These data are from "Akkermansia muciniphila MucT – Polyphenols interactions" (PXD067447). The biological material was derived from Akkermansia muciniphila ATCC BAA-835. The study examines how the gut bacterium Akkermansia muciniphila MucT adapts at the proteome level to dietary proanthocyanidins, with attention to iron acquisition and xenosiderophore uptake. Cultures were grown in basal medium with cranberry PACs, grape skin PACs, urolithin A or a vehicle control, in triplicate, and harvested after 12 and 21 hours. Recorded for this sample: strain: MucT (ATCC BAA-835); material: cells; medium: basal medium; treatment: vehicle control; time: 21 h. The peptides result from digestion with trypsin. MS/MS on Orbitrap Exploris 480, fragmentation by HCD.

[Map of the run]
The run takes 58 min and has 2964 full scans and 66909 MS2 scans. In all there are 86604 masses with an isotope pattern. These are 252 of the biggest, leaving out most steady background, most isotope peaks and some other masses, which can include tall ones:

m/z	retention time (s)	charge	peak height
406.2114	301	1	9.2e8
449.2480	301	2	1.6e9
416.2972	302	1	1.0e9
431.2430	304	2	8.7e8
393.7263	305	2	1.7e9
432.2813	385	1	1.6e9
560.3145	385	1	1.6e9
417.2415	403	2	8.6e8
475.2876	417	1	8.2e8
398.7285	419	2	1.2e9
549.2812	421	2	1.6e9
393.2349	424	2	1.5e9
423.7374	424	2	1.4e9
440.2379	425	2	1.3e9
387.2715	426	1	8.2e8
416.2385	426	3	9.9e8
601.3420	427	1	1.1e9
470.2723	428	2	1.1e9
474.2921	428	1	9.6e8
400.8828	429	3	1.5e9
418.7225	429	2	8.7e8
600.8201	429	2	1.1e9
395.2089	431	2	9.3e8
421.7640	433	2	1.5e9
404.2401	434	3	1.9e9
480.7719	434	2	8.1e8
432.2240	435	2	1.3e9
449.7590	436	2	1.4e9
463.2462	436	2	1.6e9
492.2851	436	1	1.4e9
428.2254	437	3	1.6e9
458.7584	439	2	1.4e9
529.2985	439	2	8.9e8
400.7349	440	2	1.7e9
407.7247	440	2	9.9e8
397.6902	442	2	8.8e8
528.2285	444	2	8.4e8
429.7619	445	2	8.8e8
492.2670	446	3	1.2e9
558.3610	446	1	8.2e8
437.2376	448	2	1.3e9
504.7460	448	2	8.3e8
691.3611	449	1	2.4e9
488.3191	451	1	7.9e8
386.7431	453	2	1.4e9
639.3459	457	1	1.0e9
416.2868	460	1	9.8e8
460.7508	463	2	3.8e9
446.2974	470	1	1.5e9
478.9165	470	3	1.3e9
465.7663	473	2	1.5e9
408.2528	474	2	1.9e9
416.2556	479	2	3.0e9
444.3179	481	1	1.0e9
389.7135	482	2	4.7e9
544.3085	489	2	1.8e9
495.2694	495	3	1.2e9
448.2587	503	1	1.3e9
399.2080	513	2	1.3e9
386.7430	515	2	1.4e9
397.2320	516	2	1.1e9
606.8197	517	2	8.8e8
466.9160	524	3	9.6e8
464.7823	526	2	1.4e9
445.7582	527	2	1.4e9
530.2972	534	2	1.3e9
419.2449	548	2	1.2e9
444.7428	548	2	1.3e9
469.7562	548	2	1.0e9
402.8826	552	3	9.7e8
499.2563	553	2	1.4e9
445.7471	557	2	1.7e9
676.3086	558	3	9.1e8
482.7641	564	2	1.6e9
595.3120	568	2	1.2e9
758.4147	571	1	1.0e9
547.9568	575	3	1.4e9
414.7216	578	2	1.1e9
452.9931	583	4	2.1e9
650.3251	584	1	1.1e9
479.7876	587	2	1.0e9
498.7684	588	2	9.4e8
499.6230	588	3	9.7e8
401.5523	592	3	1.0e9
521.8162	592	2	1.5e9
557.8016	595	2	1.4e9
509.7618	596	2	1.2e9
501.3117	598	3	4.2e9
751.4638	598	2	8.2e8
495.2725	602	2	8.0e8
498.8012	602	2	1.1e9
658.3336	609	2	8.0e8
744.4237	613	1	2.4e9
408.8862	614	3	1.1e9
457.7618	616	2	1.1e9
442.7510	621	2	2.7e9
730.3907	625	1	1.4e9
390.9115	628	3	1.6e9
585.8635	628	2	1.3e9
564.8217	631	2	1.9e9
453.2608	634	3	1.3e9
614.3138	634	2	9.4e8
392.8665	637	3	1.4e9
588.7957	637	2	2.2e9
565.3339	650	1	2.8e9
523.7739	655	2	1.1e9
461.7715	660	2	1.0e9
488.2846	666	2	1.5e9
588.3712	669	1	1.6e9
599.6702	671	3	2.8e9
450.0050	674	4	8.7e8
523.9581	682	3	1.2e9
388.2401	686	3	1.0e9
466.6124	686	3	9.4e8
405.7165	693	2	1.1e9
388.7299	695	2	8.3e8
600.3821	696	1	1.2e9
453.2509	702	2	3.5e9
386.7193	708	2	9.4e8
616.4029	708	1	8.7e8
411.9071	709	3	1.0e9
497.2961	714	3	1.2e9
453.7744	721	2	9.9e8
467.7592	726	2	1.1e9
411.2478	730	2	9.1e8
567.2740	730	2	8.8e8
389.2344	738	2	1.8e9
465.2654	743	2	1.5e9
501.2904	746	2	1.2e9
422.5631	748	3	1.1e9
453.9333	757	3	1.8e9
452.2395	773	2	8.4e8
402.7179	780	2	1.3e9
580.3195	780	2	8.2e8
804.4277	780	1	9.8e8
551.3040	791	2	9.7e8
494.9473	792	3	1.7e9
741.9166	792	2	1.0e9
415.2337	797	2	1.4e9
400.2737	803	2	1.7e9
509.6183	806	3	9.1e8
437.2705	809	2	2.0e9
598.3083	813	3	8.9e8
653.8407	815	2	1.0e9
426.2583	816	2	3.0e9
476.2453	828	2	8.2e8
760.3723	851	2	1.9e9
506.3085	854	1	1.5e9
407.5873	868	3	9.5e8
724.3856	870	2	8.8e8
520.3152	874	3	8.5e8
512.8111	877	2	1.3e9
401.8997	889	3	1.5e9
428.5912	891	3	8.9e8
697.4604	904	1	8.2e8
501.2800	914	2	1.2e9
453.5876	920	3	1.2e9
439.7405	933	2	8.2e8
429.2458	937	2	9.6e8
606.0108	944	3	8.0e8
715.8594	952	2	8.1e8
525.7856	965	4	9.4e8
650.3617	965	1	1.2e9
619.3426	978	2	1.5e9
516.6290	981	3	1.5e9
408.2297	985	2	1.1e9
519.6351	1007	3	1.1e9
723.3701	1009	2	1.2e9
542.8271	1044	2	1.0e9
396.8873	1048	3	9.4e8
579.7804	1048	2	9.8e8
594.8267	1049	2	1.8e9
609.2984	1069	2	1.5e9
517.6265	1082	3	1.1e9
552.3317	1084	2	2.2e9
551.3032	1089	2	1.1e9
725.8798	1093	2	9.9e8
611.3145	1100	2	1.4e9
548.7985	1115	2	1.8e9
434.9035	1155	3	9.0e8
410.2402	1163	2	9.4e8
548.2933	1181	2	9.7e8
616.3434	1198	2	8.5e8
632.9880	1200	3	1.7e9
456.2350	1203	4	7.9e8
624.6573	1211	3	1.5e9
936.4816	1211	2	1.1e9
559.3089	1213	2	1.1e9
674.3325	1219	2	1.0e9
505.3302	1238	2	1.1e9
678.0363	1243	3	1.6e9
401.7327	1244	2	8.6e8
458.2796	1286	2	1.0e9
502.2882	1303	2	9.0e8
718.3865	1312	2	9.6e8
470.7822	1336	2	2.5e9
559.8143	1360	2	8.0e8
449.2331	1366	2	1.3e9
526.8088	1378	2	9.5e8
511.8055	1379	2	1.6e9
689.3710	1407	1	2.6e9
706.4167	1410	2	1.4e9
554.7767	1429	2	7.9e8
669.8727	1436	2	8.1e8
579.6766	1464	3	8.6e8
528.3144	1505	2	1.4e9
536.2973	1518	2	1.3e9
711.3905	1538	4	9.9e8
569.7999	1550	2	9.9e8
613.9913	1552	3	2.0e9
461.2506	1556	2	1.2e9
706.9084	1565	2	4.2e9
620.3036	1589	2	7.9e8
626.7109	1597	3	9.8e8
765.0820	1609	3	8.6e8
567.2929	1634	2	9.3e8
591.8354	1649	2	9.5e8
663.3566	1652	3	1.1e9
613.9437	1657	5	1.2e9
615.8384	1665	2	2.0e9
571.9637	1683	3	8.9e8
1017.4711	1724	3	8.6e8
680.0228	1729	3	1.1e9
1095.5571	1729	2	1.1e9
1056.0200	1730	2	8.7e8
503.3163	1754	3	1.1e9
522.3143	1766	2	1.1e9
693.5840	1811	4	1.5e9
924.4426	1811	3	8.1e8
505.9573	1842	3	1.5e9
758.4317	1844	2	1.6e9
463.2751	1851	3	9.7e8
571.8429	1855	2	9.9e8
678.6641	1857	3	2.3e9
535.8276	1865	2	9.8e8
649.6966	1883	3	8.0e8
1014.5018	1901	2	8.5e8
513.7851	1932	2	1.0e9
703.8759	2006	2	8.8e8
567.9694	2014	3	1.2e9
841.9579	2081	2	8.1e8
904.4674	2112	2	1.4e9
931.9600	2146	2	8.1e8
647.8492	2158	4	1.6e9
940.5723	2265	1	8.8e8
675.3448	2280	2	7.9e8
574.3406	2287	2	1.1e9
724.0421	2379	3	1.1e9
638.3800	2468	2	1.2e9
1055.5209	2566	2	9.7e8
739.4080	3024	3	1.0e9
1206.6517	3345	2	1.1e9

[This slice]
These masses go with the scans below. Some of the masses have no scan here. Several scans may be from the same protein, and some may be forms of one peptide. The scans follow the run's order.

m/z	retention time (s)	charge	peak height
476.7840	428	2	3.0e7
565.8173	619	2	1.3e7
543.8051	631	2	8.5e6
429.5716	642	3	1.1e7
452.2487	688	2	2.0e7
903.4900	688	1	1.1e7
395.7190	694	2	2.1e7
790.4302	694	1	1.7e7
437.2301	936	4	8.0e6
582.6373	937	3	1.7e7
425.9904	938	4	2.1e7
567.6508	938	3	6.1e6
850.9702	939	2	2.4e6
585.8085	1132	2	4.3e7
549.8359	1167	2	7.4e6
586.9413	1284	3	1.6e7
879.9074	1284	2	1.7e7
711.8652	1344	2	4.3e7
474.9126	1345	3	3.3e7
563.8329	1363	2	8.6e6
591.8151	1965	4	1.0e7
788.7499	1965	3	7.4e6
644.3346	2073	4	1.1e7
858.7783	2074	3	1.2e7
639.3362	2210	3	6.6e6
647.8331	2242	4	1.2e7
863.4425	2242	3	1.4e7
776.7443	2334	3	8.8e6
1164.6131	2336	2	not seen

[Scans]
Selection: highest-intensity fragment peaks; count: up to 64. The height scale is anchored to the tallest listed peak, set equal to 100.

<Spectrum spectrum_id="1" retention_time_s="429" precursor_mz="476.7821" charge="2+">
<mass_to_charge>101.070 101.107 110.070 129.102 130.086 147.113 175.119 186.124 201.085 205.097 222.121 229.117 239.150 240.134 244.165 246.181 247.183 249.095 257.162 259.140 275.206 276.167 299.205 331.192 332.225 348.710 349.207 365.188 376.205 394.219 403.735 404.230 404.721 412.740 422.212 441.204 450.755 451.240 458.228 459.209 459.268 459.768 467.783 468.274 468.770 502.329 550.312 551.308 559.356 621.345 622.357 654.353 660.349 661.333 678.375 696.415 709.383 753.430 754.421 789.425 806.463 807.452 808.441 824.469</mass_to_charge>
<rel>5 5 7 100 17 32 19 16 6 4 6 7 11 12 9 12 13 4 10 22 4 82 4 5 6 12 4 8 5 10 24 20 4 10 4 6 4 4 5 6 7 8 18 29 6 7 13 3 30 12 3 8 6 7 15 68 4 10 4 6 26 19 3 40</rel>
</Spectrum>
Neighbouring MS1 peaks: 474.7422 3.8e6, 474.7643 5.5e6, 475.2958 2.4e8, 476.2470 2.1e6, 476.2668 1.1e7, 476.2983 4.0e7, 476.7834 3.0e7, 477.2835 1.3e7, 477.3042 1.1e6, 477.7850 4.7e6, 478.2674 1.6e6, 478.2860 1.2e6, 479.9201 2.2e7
Matched peaks:
101.107  a1
110.070  imm(H)
129.102  y1-H2O
130.086  y1-NH3
147.113  y1
244.165  y2
299.205  b3
331.192  y3
403.735  b8++
404.230  y8-NH3++
412.740  y8++
467.783  parent-H2O++
468.274  parent-NH3++
622.357  b6
654.353  y6
753.430  y7
789.425  b8-NH3
806.463  b8
807.452  y8-NH3
824.469  y8
Best match: KAVSVHSPK
Assignment confidence: near certain, 99%
Other possibilities: none

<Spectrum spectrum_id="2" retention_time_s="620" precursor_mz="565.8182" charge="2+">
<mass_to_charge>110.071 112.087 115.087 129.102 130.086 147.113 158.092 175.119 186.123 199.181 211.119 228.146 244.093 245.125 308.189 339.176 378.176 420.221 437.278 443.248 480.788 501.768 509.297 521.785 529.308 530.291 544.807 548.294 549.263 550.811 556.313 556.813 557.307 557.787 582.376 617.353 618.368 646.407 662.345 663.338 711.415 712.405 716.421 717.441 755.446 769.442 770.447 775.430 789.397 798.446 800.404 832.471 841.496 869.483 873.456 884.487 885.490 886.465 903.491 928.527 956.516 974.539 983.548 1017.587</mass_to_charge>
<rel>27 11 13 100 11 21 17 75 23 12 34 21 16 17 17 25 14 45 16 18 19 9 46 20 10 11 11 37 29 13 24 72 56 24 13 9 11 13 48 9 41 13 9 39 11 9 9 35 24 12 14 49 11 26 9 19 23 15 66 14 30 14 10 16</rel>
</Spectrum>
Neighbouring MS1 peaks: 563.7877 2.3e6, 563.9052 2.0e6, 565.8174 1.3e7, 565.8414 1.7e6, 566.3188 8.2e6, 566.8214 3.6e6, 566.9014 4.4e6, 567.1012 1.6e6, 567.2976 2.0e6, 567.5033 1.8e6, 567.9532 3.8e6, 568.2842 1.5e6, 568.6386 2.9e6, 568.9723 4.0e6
Matched peaks:
112.087  imm(R-NH3)
158.092  y1-NH3
175.119  y1
211.119  b2-NH3
228.146  b2
245.125  y2-NH3
339.176  b3-NH3
420.221  y4
443.248  y8-H2O++
521.785  y9-NH3++
549.263  y5
556.813  parent-H2O++
557.307  parent-NH3++
582.376  b5
662.345  y6
711.415  b6
770.447  a7
775.430  y7
798.446  b7
869.483  b8
886.465  y8-NH3
903.491  y8
928.527  a9
956.516  b9
Best match: ARQILESASR
Assignment confidence: near certain, 99%
Other possibilities: none

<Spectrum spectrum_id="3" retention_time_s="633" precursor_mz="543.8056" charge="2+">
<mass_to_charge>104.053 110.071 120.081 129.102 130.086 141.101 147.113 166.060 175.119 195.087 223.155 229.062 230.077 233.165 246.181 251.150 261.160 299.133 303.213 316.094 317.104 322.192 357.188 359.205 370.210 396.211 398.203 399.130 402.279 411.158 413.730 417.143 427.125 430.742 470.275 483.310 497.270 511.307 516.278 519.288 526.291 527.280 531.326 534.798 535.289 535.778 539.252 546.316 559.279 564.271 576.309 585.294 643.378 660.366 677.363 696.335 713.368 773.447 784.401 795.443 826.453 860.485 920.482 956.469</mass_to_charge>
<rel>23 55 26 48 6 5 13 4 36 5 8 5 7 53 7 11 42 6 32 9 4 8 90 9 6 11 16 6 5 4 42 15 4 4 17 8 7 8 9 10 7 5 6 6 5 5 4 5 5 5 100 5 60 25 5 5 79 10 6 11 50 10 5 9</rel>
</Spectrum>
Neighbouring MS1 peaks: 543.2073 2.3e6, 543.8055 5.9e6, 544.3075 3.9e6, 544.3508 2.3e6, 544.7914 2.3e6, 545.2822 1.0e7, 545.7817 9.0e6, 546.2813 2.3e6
Matched peaks:
110.071  imm(H)
120.081  imm(F)
175.119  y1
195.087  internal-HG
223.155  internal-LH-CO
233.165  a2
251.150  internal-LH
261.160  b2
303.213  y2
357.188  y6++
413.730  y7++
470.275  y8++
483.310  a4
511.307  b4
519.288  y4
534.798  parent-H2O++
535.289  parent-NH3++
559.279  y5-NH3
576.309  y5
713.368  y6
784.401  b7
826.453  y7
Best match: FLLHGSEKR
Assignment confidence: near certain, 99%
Other possibilities: none

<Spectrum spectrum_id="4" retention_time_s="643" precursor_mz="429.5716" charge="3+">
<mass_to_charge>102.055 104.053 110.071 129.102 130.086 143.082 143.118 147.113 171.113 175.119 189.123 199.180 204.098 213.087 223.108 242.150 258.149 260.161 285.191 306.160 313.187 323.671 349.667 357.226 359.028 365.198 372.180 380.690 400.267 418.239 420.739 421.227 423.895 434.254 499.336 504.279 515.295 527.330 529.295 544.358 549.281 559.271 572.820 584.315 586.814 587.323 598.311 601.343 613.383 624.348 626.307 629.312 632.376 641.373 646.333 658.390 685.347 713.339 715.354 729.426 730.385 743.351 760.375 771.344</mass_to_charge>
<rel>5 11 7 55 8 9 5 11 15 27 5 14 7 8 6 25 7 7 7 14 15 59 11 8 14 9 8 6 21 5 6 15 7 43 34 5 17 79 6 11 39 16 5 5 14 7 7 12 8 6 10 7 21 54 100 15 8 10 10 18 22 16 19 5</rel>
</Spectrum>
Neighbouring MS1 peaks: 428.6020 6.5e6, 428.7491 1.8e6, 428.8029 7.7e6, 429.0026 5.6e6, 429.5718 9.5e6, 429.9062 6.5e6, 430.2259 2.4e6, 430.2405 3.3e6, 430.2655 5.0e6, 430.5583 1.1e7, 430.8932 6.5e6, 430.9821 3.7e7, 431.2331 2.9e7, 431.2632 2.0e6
Matched peaks:
104.053  imm(M)
143.118  internal-AV-CO
171.113  internal-AV
175.119  y1
213.087  internal-PD
306.160  y2
323.671  y5++
357.226  b3
372.180  y6-NH3++
380.690  y6++
423.895  parent-NH3+++
434.254  y3
499.336  a5
527.330  b5
549.281  y4
613.383  a6
624.348  b6-NH3
629.312  y5-NH3
641.373  b6
646.333  y5
743.351  y6-NH3
760.375  y6
Best match: RLSAVNPDKMR
Assignment confidence: near certain, 99%
Other possibilities: none

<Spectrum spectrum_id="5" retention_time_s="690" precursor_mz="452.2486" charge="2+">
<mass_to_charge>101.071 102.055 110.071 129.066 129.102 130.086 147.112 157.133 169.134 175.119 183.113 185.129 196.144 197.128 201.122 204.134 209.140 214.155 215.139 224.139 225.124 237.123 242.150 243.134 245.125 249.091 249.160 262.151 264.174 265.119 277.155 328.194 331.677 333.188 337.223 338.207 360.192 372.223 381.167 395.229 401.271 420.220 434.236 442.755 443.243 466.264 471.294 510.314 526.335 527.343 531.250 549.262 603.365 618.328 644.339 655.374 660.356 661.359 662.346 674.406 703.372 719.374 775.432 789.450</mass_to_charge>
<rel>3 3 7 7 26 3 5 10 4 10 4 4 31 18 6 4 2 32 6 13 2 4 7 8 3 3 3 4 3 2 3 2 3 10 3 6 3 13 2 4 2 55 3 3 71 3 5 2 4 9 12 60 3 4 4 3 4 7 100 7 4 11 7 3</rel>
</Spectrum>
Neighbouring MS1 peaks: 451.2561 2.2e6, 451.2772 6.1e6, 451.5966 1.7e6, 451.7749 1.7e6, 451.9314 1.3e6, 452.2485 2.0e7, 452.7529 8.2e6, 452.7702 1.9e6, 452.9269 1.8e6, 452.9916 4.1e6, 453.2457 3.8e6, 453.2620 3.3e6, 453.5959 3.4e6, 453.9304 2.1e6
Compared with scan 2, this peptide measures about 227.14 Da lighter. Shared peaks include that scan's y1, y4, y5, y6 and y7.
Matched peaks:
101.071  a1
102.055  imm(E)
175.119  y1
214.155  a2
215.139  internal-LE-CO
224.139  b2-H2O
225.124  b2-NH3
242.150  b2
243.134  internal-LE
245.125  y2-NH3
262.151  y2
331.677  y6++
333.188  y3
337.223  b3-H2O
338.207  b3-NH3
420.220  y4
443.243  parent-H2O++
466.264  b4-H2O
531.250  y5-H2O
549.262  y5
644.339  y6-H2O
662.346  y6
775.432  y7
Best match: QILESASR
Assignment confidence: near certain, 99%
Other possibilities: none

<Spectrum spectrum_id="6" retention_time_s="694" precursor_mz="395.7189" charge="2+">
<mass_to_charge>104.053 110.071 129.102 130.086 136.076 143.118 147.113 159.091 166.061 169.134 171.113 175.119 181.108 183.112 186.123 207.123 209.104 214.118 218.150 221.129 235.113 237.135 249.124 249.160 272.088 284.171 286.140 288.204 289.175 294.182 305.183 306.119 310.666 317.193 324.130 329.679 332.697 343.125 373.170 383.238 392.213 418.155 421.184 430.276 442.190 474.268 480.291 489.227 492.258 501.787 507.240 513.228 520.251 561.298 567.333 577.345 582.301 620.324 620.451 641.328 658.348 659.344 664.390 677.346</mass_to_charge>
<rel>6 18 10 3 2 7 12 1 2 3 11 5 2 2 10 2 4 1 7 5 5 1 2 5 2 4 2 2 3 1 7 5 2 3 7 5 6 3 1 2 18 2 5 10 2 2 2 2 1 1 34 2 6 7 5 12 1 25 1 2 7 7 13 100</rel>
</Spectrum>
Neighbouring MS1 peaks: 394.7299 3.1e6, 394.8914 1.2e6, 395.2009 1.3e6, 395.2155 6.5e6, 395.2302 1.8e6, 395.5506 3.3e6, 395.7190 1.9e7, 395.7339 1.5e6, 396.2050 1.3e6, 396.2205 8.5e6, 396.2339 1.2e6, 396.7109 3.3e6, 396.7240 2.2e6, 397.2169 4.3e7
Matched peaks:
129.102  y1-H2O
130.086  y1-NH3
143.118  a2
147.113  y1
171.113  b2
218.150  y2
286.140  internal-GID
305.183  y3
310.666  y6++
373.170  internal-GIDS
392.213  y4
489.227  y5-H2O
507.240  y5
620.324  y6
677.346  y7
Best match: LGIDSSAK
Assignment confidence: near certain, 99%
Other possibilities: none
Probably co-isolated: HADPVPHLAAR (3+), giving y1 175.119, b2 209.104, y3 317.193, b3 324.130, b4 421.184, y4 430.276, b5 520.251, y5 567.333, y6 664.390

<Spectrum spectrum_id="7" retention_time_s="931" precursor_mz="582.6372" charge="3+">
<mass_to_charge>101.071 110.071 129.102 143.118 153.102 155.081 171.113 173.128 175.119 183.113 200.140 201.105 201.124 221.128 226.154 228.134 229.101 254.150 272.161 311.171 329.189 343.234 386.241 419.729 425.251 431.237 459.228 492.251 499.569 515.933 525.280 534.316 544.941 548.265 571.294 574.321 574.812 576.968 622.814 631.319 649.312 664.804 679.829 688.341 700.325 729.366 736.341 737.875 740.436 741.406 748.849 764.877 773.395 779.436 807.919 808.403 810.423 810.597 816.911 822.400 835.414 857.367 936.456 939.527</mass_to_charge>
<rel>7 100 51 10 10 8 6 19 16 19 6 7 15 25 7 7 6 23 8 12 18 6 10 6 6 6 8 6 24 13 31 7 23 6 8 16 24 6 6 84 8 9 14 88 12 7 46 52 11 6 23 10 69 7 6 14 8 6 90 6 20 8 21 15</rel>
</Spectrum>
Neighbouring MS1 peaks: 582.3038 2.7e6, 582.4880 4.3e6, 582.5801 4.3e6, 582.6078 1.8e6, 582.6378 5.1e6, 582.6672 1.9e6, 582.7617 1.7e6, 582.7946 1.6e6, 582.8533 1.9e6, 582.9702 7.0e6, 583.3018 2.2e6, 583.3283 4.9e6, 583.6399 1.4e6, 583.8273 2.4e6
Matched peaks:
143.118  internal-AV-CO
171.113  internal-AV
173.128  a2
175.119  y1
183.113  b2-H2O
201.124  b2
254.150  b3-H2O
272.161  b3
311.171  internal-VNP
492.251  y13+++
515.933  y14+++
525.280  y9++
544.941  y15+++
631.319  y11++
679.829  y12-NH3++
688.341  y12++
729.366  y13-NH3++
737.875  y13++
764.877  y14-NH3++
773.395  y14++
808.403  y15-NH3++
816.911  y15++
Best match: LSAVNPDKMRGEVSSR
Assignment confidence: very likely, 90%
Other possibilities: none
Probably co-isolated: GAVTVSTNMAGR (2+), giving b3 228.134, y5 548.265, y6 649.312, y7 736.341, y8 835.414, y9 936.456

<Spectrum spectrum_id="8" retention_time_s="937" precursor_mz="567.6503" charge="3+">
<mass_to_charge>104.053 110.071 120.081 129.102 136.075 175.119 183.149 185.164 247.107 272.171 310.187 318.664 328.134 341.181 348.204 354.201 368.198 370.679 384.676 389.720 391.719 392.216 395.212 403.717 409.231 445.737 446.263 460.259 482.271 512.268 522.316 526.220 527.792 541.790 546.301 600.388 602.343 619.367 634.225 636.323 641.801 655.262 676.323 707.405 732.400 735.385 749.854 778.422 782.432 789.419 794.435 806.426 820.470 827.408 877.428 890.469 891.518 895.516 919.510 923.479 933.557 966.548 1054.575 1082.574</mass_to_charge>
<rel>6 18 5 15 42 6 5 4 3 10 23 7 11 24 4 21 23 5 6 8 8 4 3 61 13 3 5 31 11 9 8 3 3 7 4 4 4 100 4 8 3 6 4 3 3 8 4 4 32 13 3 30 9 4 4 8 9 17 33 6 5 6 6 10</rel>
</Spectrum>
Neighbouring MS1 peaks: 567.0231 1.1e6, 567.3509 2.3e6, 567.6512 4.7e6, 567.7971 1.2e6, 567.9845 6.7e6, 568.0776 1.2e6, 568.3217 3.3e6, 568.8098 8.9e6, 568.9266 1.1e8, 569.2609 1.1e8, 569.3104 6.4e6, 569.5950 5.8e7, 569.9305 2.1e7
Matched peaks:
110.071  imm(H)
136.075  imm(Y)
175.119  y1
272.171  y2
310.187  y5++
318.664  b5++
348.204  internal-PIH
368.198  b6++
391.719  y6++
403.717  b7++
409.231  y3
460.259  b8++
522.316  y4
541.790  b9++
602.343  y5-NH3
619.367  y5
636.323  b5
735.385  b6
782.432  y6
806.426  b7
891.518  a8
895.516  y7
919.510  b8
966.548  y8
1054.575  a9
1082.574  b9
Best match: HVRENVALYPIHPR
Assignment confidence: near certain, 99%
Other possibilities: none

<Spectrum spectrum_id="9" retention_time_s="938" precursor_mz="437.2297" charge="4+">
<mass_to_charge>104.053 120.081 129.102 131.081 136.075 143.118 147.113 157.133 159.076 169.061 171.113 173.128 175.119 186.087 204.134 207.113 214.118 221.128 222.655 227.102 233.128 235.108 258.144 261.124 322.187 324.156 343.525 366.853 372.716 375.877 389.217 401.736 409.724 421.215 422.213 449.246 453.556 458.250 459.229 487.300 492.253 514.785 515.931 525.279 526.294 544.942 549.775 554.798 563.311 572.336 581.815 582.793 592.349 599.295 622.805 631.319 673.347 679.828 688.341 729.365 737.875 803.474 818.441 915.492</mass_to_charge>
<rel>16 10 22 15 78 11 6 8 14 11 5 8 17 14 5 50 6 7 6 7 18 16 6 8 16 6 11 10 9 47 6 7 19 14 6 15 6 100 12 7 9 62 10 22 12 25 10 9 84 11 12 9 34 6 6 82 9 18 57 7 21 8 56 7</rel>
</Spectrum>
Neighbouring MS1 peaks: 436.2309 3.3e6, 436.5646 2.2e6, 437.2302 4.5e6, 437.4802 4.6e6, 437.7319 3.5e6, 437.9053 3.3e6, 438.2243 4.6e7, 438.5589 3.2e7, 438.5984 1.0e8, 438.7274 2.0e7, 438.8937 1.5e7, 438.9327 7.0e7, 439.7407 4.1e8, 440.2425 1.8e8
Same neutral mass as scan 7, in a different charge state and at about the same time. Shared peaks include scan 7's y1, y9++, y11++, y12++, y13++, y13+++, y14+++ and y15+++.
Matched peaks:
104.053  imm(M)
173.128  a2
175.119  y1
258.144  internal-SAV
421.215  y11+++
459.229  y12+++
492.253  y13+++
515.931  y14+++
525.279  y9++
544.942  y15+++
582.793  y10++
622.805  y11-NH3++
631.319  y11++
679.828  y12-NH3++
688.341  y12++
729.365  y13-NH3++
737.875  y13++
Best match: LSAVNPDKMRGEVSSR
Assignment confidence: near certain, 99%
Other possibilities: none

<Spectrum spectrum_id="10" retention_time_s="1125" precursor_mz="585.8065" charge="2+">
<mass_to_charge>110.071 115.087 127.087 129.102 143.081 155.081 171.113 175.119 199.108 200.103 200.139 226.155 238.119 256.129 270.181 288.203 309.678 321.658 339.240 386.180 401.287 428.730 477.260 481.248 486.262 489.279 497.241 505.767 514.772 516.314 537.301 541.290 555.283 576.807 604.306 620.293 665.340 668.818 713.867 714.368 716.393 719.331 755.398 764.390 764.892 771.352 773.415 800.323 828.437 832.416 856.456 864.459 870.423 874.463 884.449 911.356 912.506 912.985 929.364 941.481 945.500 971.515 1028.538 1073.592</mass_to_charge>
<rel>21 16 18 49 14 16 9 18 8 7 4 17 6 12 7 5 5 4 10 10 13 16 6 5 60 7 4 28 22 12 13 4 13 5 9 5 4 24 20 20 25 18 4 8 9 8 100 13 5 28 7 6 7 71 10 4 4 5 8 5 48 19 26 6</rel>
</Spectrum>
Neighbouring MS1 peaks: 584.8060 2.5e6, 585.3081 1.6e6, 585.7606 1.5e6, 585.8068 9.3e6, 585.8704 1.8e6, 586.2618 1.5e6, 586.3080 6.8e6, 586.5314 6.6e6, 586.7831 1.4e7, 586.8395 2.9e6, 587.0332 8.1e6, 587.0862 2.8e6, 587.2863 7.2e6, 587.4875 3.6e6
Matched peaks:
115.087  a2
127.087  internal-GP-CO
143.081  b2
155.081  internal-GP
171.113  internal-PT-CO
175.119  y1
199.108  internal-PT
200.103  b3
238.119  internal-GPT-H2O
256.129  internal-GPT
288.203  y2
401.287  y3
428.730  y8-H2O++
477.260  y9-H2O++
486.262  y9++
505.767  y10-H2O++
514.772  y10++
516.314  y4
541.290  y11-H2O++
576.807  parent-H2O++
716.393  y6
755.398  y7-H2O
773.415  y7
856.456  y8-H2O
874.463  y8
971.515  y9
1028.538  y10
Best match: AAGPTGEADIIR
Assignment confidence: very likely, 90%
Other possibilities: none

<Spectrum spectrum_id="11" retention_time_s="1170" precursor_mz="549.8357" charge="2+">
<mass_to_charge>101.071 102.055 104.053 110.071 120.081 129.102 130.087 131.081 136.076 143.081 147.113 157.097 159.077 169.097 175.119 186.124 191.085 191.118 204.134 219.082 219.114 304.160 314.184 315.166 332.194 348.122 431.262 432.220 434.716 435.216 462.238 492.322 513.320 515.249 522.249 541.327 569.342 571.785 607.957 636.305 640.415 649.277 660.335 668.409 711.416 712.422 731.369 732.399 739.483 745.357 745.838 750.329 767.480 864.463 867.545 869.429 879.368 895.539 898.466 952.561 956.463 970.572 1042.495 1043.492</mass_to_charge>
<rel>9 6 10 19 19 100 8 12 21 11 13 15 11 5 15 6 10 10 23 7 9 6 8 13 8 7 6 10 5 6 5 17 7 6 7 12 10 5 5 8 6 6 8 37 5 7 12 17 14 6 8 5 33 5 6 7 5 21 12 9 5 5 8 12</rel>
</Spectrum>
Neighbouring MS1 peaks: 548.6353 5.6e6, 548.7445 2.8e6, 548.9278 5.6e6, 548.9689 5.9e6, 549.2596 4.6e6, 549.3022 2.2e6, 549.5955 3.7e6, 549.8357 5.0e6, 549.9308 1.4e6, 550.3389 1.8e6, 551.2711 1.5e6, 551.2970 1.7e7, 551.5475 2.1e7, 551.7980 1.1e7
Matched peaks:
101.071  imm(Q)
129.102  y1-H2O
130.087  y1-NH3
147.113  y1
186.124  y2-H2O
204.134  y2
314.184  y3-H2O
315.166  y3-NH3
332.194  y3
431.262  y4
492.322  y9++
541.327  parent-NH3++
569.342  b5
640.415  a6
668.409  b6
739.483  a7
767.480  b7
867.545  a8
895.539  b8
952.561  b9
Best match: DRLALVVQGK
Assignment confidence: near certain, 99%
Other possibilities: none
Probably co-isolated: GVSMEVSSHALDQER (3+), giving b2 157.097, y1 175.119, y2 304.160, y3 432.220, y5 660.335, y6 731.369, y9 1042.495

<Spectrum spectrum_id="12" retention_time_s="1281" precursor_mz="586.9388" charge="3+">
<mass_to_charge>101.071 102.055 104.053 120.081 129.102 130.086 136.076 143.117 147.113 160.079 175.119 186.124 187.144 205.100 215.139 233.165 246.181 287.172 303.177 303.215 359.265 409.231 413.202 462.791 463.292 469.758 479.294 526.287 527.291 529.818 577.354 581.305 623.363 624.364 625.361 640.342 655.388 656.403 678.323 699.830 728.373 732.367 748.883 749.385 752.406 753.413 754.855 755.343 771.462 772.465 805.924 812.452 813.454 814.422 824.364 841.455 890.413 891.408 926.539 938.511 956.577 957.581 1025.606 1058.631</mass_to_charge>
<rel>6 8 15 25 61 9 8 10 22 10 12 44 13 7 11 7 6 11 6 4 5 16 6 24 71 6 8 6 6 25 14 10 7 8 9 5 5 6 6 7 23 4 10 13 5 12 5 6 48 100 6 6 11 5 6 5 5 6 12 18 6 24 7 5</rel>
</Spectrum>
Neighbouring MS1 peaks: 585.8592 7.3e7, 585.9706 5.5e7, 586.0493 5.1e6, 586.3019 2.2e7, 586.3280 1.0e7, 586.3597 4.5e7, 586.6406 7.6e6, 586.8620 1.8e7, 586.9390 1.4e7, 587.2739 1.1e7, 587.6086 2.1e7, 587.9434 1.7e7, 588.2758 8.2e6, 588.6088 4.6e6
Matched peaks:
101.071  imm(Q)
102.055  imm(E)
104.053  imm(M)
120.081  imm(F)
129.102  y1-H2O
130.086  y1-NH3
136.076  imm(Y)
147.113  y1
205.100  a2
303.215  y2
469.758  y7++
581.305  y4
699.830  y11++
728.373  y5
754.855  y12-H2O++
755.343  y12-NH3++
841.455  y6
938.511  y7
Best match: MTQSEDEPIFYDRK
Assignment confidence: near certain, 99%
Other possibilities: none
Probably co-isolated: LTGKPLSDLVK (2+), giving b2 215.139, y2 246.181, y3 359.265, y7 771.462, b8 812.452, y9 956.577

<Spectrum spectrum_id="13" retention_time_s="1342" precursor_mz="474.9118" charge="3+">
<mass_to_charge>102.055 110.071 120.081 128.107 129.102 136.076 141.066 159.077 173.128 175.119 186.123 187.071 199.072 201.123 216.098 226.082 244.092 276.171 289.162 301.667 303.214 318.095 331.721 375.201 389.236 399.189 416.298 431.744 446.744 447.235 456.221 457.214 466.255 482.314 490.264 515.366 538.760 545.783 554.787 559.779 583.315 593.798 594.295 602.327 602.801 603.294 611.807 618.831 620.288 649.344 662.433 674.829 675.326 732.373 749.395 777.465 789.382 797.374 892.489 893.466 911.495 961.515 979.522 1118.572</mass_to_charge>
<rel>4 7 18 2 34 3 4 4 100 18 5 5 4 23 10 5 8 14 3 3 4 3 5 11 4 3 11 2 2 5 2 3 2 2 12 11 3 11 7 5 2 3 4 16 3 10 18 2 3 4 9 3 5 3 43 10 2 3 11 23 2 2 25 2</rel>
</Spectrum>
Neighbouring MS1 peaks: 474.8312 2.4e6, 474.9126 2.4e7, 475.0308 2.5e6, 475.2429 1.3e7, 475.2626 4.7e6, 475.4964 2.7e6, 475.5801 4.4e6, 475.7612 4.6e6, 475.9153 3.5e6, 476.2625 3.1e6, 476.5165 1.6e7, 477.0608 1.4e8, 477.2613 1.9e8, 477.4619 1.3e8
Matched peaks:
102.055  imm(E)
120.081  imm(F)
173.128  a2
175.119  y1
201.123  b2
216.098  internal-NE-CO
226.082  internal-NE-H2O
244.092  internal-NE
303.214  y2
318.095  internal-SDD
331.721  y5++
389.236  y6++
416.298  y3
446.744  y7++
490.264  y8++
515.366  y4
545.783  y9-H2O++
554.787  y9++
602.801  y10-H2O++
603.294  y10-NH3++
611.807  y10++
662.433  y5
777.465  y6
892.489  y7
961.515  y8-H2O
979.522  y8
Best match: SLNESDDFVLKR
Assignment confidence: near certain, 99%
Other possibilities: none

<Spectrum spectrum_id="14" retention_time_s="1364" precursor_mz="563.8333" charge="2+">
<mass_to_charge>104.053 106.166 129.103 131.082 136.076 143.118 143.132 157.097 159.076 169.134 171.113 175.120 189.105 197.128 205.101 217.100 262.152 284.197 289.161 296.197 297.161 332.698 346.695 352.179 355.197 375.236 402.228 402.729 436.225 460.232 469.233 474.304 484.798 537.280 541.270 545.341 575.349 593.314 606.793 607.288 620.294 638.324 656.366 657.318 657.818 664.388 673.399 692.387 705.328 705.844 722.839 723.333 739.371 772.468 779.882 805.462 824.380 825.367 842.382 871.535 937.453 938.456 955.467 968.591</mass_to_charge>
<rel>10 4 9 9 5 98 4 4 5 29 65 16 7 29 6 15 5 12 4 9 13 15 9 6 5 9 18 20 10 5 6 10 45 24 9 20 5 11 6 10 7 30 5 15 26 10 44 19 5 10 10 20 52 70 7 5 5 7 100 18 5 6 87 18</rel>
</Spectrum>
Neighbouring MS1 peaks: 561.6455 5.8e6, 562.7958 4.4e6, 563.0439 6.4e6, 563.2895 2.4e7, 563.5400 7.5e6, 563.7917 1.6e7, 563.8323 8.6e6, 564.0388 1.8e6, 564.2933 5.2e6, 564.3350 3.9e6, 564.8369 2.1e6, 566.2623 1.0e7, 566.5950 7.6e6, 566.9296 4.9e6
Matched peaks:
131.082  a2
159.076  b2
175.120  y1
262.152  y2
284.197  internal-AVI
296.197  internal-PVV
355.197  b4
375.236  y3
474.304  y4
484.798  y9++
545.341  y5
673.399  y6
772.468  y7
871.535  y8
968.591  y9
Best match: SAPVVQAVISR
Assignment confidence: near certain, 99%
Other possibilities: none

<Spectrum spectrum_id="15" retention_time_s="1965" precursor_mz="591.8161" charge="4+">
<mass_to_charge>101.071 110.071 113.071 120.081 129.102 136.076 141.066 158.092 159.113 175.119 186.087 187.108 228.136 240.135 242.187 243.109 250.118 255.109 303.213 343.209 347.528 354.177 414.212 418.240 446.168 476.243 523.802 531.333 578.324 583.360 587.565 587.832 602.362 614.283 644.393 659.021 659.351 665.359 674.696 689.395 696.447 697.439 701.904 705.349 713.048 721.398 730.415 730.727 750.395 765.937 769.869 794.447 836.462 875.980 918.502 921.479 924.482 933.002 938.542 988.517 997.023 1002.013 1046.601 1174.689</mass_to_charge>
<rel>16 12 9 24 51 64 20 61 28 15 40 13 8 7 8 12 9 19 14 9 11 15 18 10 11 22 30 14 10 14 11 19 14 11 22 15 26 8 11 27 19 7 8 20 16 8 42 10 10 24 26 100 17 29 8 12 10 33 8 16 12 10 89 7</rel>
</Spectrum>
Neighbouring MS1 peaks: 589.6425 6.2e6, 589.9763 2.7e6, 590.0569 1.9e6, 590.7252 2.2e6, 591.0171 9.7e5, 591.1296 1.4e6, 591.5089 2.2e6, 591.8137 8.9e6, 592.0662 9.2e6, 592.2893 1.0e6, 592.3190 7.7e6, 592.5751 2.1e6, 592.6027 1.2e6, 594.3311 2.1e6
Matched peaks:
101.071  imm(Q)
120.081  imm(F)
129.102  y1-H2O
136.076  imm(Y)
158.092  a2
159.113  internal-SV-CO
186.087  b2
187.108  internal-SV
228.136  internal-VQ
242.187  internal-LK
243.109  internal-QN
255.109  b3-H2O
303.213  y2
354.177  b4-H2O
418.240  y3
523.802  y9++
531.333  y4
587.565  parent-NH3++++
602.362  y5
614.283  b6
644.393  y11++
689.395  y6
701.904  y12++
730.415  y13++
765.937  y14++
794.447  y15++
836.462  y7
875.980  y16++
924.482  y17-NH3++
933.002  y17++
988.517  y18-NH3++
997.023  y18++
1046.601  y9
1174.689  y10
Best match: NASVQNYGAGDLKPLFSAIDRK
Assignment confidence: near certain, 99%
Other possibilities: none

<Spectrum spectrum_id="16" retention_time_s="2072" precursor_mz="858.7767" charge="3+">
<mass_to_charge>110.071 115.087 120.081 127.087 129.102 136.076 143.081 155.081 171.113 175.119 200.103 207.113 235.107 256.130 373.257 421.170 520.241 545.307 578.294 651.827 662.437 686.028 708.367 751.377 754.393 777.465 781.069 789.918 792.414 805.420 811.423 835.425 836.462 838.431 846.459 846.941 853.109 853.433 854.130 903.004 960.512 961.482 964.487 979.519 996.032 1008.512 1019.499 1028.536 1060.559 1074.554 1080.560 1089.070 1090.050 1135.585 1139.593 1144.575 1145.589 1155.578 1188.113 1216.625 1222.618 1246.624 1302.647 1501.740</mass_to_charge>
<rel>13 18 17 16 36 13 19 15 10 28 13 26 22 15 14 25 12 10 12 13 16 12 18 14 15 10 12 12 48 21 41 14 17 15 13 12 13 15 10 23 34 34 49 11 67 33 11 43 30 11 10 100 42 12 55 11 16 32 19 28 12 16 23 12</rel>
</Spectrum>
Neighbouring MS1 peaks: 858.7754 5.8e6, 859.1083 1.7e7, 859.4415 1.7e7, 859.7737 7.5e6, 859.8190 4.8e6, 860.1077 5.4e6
Compared with scan 13, the neutral mass is about 1151.59 Da heavier. Recurring here: scan 13's y1, y5, y6 and y8.
Matched peaks:
115.087  a2
120.081  imm(F)
143.081  b2
175.119  y1
200.103  b3
256.130  internal-GPT
662.437  y5
777.465  y6
789.918  y13++
792.414  y21+++
811.423  y22+++
846.459  y14++
853.109  parent-NH3+++
903.004  y15++
960.512  y16++
979.519  y8
996.032  y17++
1060.559  y18++
1080.560  y19-NH3++
1089.070  y19++
1135.585  b12-NH3
1139.593  y20++
1188.113  y21++
1216.625  y22++
1222.618  y10
Best match: AAGPTGEADIIRSLNESDDFVLKR
Assignment confidence: near certain, 99%
Other possibilities: none

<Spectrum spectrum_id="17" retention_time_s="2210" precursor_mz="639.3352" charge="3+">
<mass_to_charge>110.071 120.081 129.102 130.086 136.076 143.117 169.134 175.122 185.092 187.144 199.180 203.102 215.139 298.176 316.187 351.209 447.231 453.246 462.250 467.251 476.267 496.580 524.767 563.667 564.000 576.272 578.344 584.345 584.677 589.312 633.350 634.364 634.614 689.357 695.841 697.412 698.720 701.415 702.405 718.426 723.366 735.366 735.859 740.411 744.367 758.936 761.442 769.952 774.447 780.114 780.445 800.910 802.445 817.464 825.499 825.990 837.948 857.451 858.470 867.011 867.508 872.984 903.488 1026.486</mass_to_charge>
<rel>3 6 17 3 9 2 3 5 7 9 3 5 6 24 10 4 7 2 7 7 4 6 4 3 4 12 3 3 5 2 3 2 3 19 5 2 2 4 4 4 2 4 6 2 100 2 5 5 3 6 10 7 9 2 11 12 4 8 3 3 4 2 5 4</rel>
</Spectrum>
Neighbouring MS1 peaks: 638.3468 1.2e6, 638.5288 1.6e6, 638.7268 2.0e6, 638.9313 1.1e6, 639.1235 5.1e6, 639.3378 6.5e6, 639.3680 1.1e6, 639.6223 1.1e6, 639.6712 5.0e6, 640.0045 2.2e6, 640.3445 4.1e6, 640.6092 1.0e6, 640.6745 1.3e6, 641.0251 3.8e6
Matched peaks:
175.122  y1
185.092  b2-H2O
187.144  internal-TL-CO
203.102  b2
215.139  internal-TL
298.176  b3-H2O
316.187  b3
462.250  y4
467.251  y8++
524.767  y9++
695.841  y13++
735.366  y14-H2O++
735.859  y14-NH3++
744.367  y14++
800.910  y15++
857.451  y16++
Best match: TTLIPGLGDDSRLDALCR
Assignment confidence: very likely, 90%
Other possibilities: none

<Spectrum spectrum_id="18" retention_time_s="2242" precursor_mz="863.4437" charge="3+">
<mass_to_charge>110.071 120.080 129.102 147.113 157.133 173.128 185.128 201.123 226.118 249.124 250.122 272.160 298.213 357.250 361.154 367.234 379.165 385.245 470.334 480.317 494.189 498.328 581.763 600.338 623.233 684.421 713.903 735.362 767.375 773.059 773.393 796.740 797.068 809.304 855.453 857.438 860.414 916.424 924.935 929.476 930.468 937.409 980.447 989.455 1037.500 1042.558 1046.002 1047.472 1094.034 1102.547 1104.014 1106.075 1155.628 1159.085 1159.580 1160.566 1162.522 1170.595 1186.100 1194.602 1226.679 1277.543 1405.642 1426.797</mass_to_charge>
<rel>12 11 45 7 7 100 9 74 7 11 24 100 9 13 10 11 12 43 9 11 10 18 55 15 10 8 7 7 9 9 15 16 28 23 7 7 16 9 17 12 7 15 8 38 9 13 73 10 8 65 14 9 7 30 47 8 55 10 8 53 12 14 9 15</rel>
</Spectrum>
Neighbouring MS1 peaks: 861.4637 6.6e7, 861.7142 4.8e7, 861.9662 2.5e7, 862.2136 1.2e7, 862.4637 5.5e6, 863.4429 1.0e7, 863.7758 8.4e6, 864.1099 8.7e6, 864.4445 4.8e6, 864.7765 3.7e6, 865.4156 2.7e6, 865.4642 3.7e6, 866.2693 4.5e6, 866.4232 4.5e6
Matched peaks:
129.102  y1-H2O
147.113  y1
157.133  internal-LA-CO
173.128  a2
185.128  internal-LA
201.123  b2
226.118  internal-PQ
250.122  y2
272.160  b3
298.213  internal-LAL
357.250  a4
361.154  y3-H2O
367.234  b4-H2O
379.165  y3
385.245  b4
470.334  a5
480.317  b5-H2O
494.189  y4
498.328  b5
581.763  y9++
623.233  y5
713.903  b12++
767.375  y12++
773.059  y18+++
773.393  y18+++ isotope
796.740  y19+++
797.068  y19+++ isotope
857.438  parent-H2O+++
860.414  y13++
916.424  y14-NH3++
924.935  y14++
937.409  y7
980.447  y15-H2O++
989.455  y15++
1046.002  y16++
1094.034  y17-NH3++
1102.547  y17++
1159.085  y18++
1159.580  y18++ isotope
1162.522  y9
1194.602  y19++
1277.543  y10
1405.642  y11
1426.797  b12
Best match: SLALLLEEWKKDPQKWEDECK
Assignment confidence: near certain, 99%
Other possibilities: none

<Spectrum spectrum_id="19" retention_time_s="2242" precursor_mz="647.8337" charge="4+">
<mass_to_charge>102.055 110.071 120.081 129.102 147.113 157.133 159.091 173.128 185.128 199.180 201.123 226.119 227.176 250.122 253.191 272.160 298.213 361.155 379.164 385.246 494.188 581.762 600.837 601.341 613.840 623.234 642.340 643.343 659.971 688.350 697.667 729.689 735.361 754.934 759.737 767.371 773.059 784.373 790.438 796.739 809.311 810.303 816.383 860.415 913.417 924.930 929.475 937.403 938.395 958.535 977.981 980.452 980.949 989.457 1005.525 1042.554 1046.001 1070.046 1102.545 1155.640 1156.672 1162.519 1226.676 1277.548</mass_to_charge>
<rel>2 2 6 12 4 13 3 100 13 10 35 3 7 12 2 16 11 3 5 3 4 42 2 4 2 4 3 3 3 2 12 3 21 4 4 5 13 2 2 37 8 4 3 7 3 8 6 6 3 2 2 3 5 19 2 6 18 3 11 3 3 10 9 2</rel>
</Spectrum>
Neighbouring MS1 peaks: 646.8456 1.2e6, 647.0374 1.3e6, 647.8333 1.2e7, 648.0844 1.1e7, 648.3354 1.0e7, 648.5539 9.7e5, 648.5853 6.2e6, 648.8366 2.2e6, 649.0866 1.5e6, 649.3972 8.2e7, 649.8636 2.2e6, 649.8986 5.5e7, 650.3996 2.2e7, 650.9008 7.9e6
Same neutral mass as scan 18, in a different charge state and at about the same time. The peaks in common include scan 18's y12++, y13++, y14++, y15++, y16++, y17++, y18+++ and y19+++.
Matched peaks:
102.055  imm(E)
129.102  y1-H2O
147.113  y1
157.133  internal-LA-CO
159.091  imm(W)
173.128  a2
185.128  internal-LA
199.180  internal-LL-CO
201.123  b2
226.119  internal-PQ
227.176  internal-LL
250.122  y2
272.160  b3
298.213  internal-LAL
361.155  y3-H2O
379.164  y3
385.246  b4
494.188  y4
581.762  y9++
623.234  y5
659.971  y15+++
697.667  y16+++
735.361  y17+++
767.371  y12++
773.059  y18+++
796.739  y19+++
809.311  y6
860.415  y13++
924.930  y14++
937.403  y7
980.452  y15-H2O++
980.949  y15-NH3++
989.457  y15++
1046.001  y16++
1102.545  y17++
1162.519  y9
1277.548  y10
Best match: SLALLLEEWKKDPQKWEDECK
Assignment confidence: near certain, 99%
Other possibilities: none

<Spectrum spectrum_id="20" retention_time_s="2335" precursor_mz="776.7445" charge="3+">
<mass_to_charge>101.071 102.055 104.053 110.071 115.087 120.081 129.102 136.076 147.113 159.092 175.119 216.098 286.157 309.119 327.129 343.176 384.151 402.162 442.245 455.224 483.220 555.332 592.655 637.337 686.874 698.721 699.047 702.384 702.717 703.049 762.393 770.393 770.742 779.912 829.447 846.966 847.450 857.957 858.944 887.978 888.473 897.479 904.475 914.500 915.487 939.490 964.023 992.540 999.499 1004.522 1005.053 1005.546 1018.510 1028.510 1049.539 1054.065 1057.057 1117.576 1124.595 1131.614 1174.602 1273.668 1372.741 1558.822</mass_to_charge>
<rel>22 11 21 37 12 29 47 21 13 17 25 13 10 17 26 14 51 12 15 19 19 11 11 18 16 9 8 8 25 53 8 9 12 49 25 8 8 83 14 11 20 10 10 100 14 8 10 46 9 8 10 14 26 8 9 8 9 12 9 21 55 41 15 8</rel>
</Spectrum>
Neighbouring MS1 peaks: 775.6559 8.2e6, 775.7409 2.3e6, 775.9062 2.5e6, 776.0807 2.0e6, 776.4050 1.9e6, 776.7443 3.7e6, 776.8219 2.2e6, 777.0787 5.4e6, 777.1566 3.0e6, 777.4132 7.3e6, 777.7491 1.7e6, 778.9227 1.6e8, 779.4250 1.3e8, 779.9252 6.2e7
Matched peaks:
101.071  imm(Q)
102.055  a1
104.053  imm(M)
129.102  y1-H2O
147.113  y1
159.092  imm(W)
216.098  internal-SQ
286.157  internal-VW
327.129  b3-H2O
343.176  internal-GVW
384.151  b4-H2O
402.162  b4
442.245  internal-GVWV
483.220  b5-H2O
637.337  y12++
686.874  y13++
762.393  y6
770.742  parent-H2O+++
779.912  y14++
829.447  y15++
857.957  y16++
904.475  y8
914.500  y17++
992.540  y19++
1018.510  y9
1117.576  y10
1174.602  y11
1273.668  y12
1372.741  y13
1558.822  y14
Best match: ESQGVLGVWVVGVNAANRDMVK
Assignment confidence: near certain, 99%
Other possibilities: none

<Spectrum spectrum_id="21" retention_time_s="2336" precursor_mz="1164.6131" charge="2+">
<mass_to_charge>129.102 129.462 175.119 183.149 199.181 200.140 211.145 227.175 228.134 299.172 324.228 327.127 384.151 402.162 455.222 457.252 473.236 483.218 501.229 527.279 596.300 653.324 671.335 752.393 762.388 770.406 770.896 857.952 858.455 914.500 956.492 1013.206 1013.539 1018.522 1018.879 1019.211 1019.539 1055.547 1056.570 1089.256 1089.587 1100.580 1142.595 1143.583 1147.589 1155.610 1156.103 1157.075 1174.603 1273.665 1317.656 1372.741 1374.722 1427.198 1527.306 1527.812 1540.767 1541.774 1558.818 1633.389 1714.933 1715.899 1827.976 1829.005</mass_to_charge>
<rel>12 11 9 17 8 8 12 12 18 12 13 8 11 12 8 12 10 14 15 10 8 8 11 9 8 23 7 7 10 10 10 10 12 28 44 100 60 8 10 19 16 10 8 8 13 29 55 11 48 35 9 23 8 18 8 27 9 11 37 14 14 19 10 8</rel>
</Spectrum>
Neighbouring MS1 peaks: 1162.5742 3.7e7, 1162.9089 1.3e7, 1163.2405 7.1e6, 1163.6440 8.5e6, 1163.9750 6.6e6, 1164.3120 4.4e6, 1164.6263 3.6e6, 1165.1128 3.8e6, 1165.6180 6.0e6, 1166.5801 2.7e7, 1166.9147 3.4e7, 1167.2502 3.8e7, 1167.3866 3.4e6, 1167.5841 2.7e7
Same neutral mass as scan 20, in a different charge state and at about the same time. The peaks in common include that scan's y6, y9, y11, y12, y13, y14, y16++ and y17++.
Matched peaks:
129.102  y1-H2O
327.127  b3-H2O
384.151  b4-H2O
402.162  b4
473.236  a5
483.218  b5-H2O
501.229  b5
596.300  b6-H2O
653.324  b7-H2O
671.335  b7
752.393  b8-H2O
762.388  y6
770.406  b8
770.896  y14-H2O++
857.952  y16++
858.455  y16++ isotope
914.500  y17++
956.492  b9
1018.522  y9
1055.547  b10
1056.570  y20++
1155.610  parent-H2O++
1156.103  parent-NH3++
1174.603  y11
1273.665  y12
1372.741  y13
1541.774  y14-NH3
1558.818  y14
1714.933  y16
1827.976  y17
Best match: ESQGVLGVWVVGVNAANRDMVK
Assignment confidence: near certain, 99%
Other possibilities: none

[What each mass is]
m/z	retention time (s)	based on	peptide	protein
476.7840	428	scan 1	KAVSVHSPK	HEAT repeat domain-containing protein (B2UNE6)
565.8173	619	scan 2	ARQILESASR	Cytochrome C family protein (B2UNA6)
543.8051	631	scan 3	FLLHGSEKR	HEAT repeat domain-containing protein (B2UNE6)
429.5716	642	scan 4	RLSAVNPDKMR	HEAT repeat domain-containing protein (B2UNE6)
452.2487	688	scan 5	QILESASR	Cytochrome C family protein (B2UNA6)
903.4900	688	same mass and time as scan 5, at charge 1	QILESASR	Cytochrome C family protein (B2UNA6)
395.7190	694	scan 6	LGIDSSAK	HEAT repeat domain-containing protein (B2UNE6)
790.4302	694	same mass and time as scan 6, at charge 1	LGIDSSAK	HEAT repeat domain-containing protein (B2UNE6)
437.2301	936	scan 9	LSAVNPDKMRGEVSSR	HEAT repeat domain-containing protein (B2UNE6)
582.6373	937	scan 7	LSAVNPDKMRGEVSSR	HEAT repeat domain-containing protein (B2UNE6)
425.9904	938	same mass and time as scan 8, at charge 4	HVRENVALYPIHPR	SecDF P1 head subdomain domain-containing protein (B2UPS2)
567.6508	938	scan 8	HVRENVALYPIHPR	SecDF P1 head subdomain domain-containing protein (B2UPS2)
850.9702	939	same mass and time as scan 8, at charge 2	HVRENVALYPIHPR	SecDF P1 head subdomain domain-containing protein (B2UPS2)
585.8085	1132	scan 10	AAGPTGEADIIR	HEAT repeat domain-containing protein (B2UNE6)
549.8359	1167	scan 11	DRLALVVQGK	SecDF P1 head subdomain domain-containing protein (B2UPS2)
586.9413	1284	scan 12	MTQSEDEPIFYDRK	HEAT repeat domain-containing protein (B2UNE6)
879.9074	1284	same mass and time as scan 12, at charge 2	MTQSEDEPIFYDRK	HEAT repeat domain-containing protein (B2UNE6)
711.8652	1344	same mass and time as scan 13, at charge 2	SLNESDDFVLKR	HEAT repeat domain-containing protein (B2UNE6)
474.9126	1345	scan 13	SLNESDDFVLKR	HEAT repeat domain-containing protein (B2UNE6)
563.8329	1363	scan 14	SAPVVQAVISR	SecDF P1 head subdomain domain-containing protein (B2UPS2)
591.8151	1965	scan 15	NASVQNYGAGDLKPLFSAIDRK	HEAT repeat domain-containing protein (B2UNE6)
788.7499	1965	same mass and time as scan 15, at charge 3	NASVQNYGAGDLKPLFSAIDRK	HEAT repeat domain-containing protein (B2UNE6)
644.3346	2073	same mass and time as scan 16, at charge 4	AAGPTGEADIIRSLNESDDFVLKR	HEAT repeat domain-containing protein (B2UNE6)
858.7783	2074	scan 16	AAGPTGEADIIRSLNESDDFVLKR	HEAT repeat domain-containing protein (B2UNE6)
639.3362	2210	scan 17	TTLIPGLGDDSRLDALCR	SecDF P1 head subdomain domain-containing protein (B2UPS2)
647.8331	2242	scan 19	SLALLLEEWKKDPQKWEDECK	HEAT repeat domain-containing protein (B2UNE6)
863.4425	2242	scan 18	SLALLLEEWKKDPQKWEDECK	HEAT repeat domain-containing protein (B2UNE6)
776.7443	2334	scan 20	ESQGVLGVWVVGVNAANRDMVK	HEAT repeat domain-containing protein (B2UNE6)
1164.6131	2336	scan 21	ESQGVLGVWVVGVNAANRDMVK	HEAT repeat domain-containing protein (B2UNE6)

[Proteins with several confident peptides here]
- Scans 1, 3, 4, 6, 7, 9, 10, 12, 13, 15, 16, 18, 19, 20 and 21: 12 peptides of HEAT repeat domain-containing protein (Amuc_0420, B2UNE6). These scans cover residues 29-37, 174-217, 223-236, 323-339, 398-451 and 495-502 of its 505 residues.
- Scans 2 and 5: 2 peptides of Cytochrome C family protein (Amuc_0379, B2UNA6). These scans cover residues 755-764 of its 767 residues.
- Scans 8, 11, 14 and 17: 4 peptides of SecDF P1 head subdomain domain-containing protein (Amuc_2142, B2UPS2). These scans cover residues 89-98, 101-111, 263-280 and 296-309 of its 494 residues.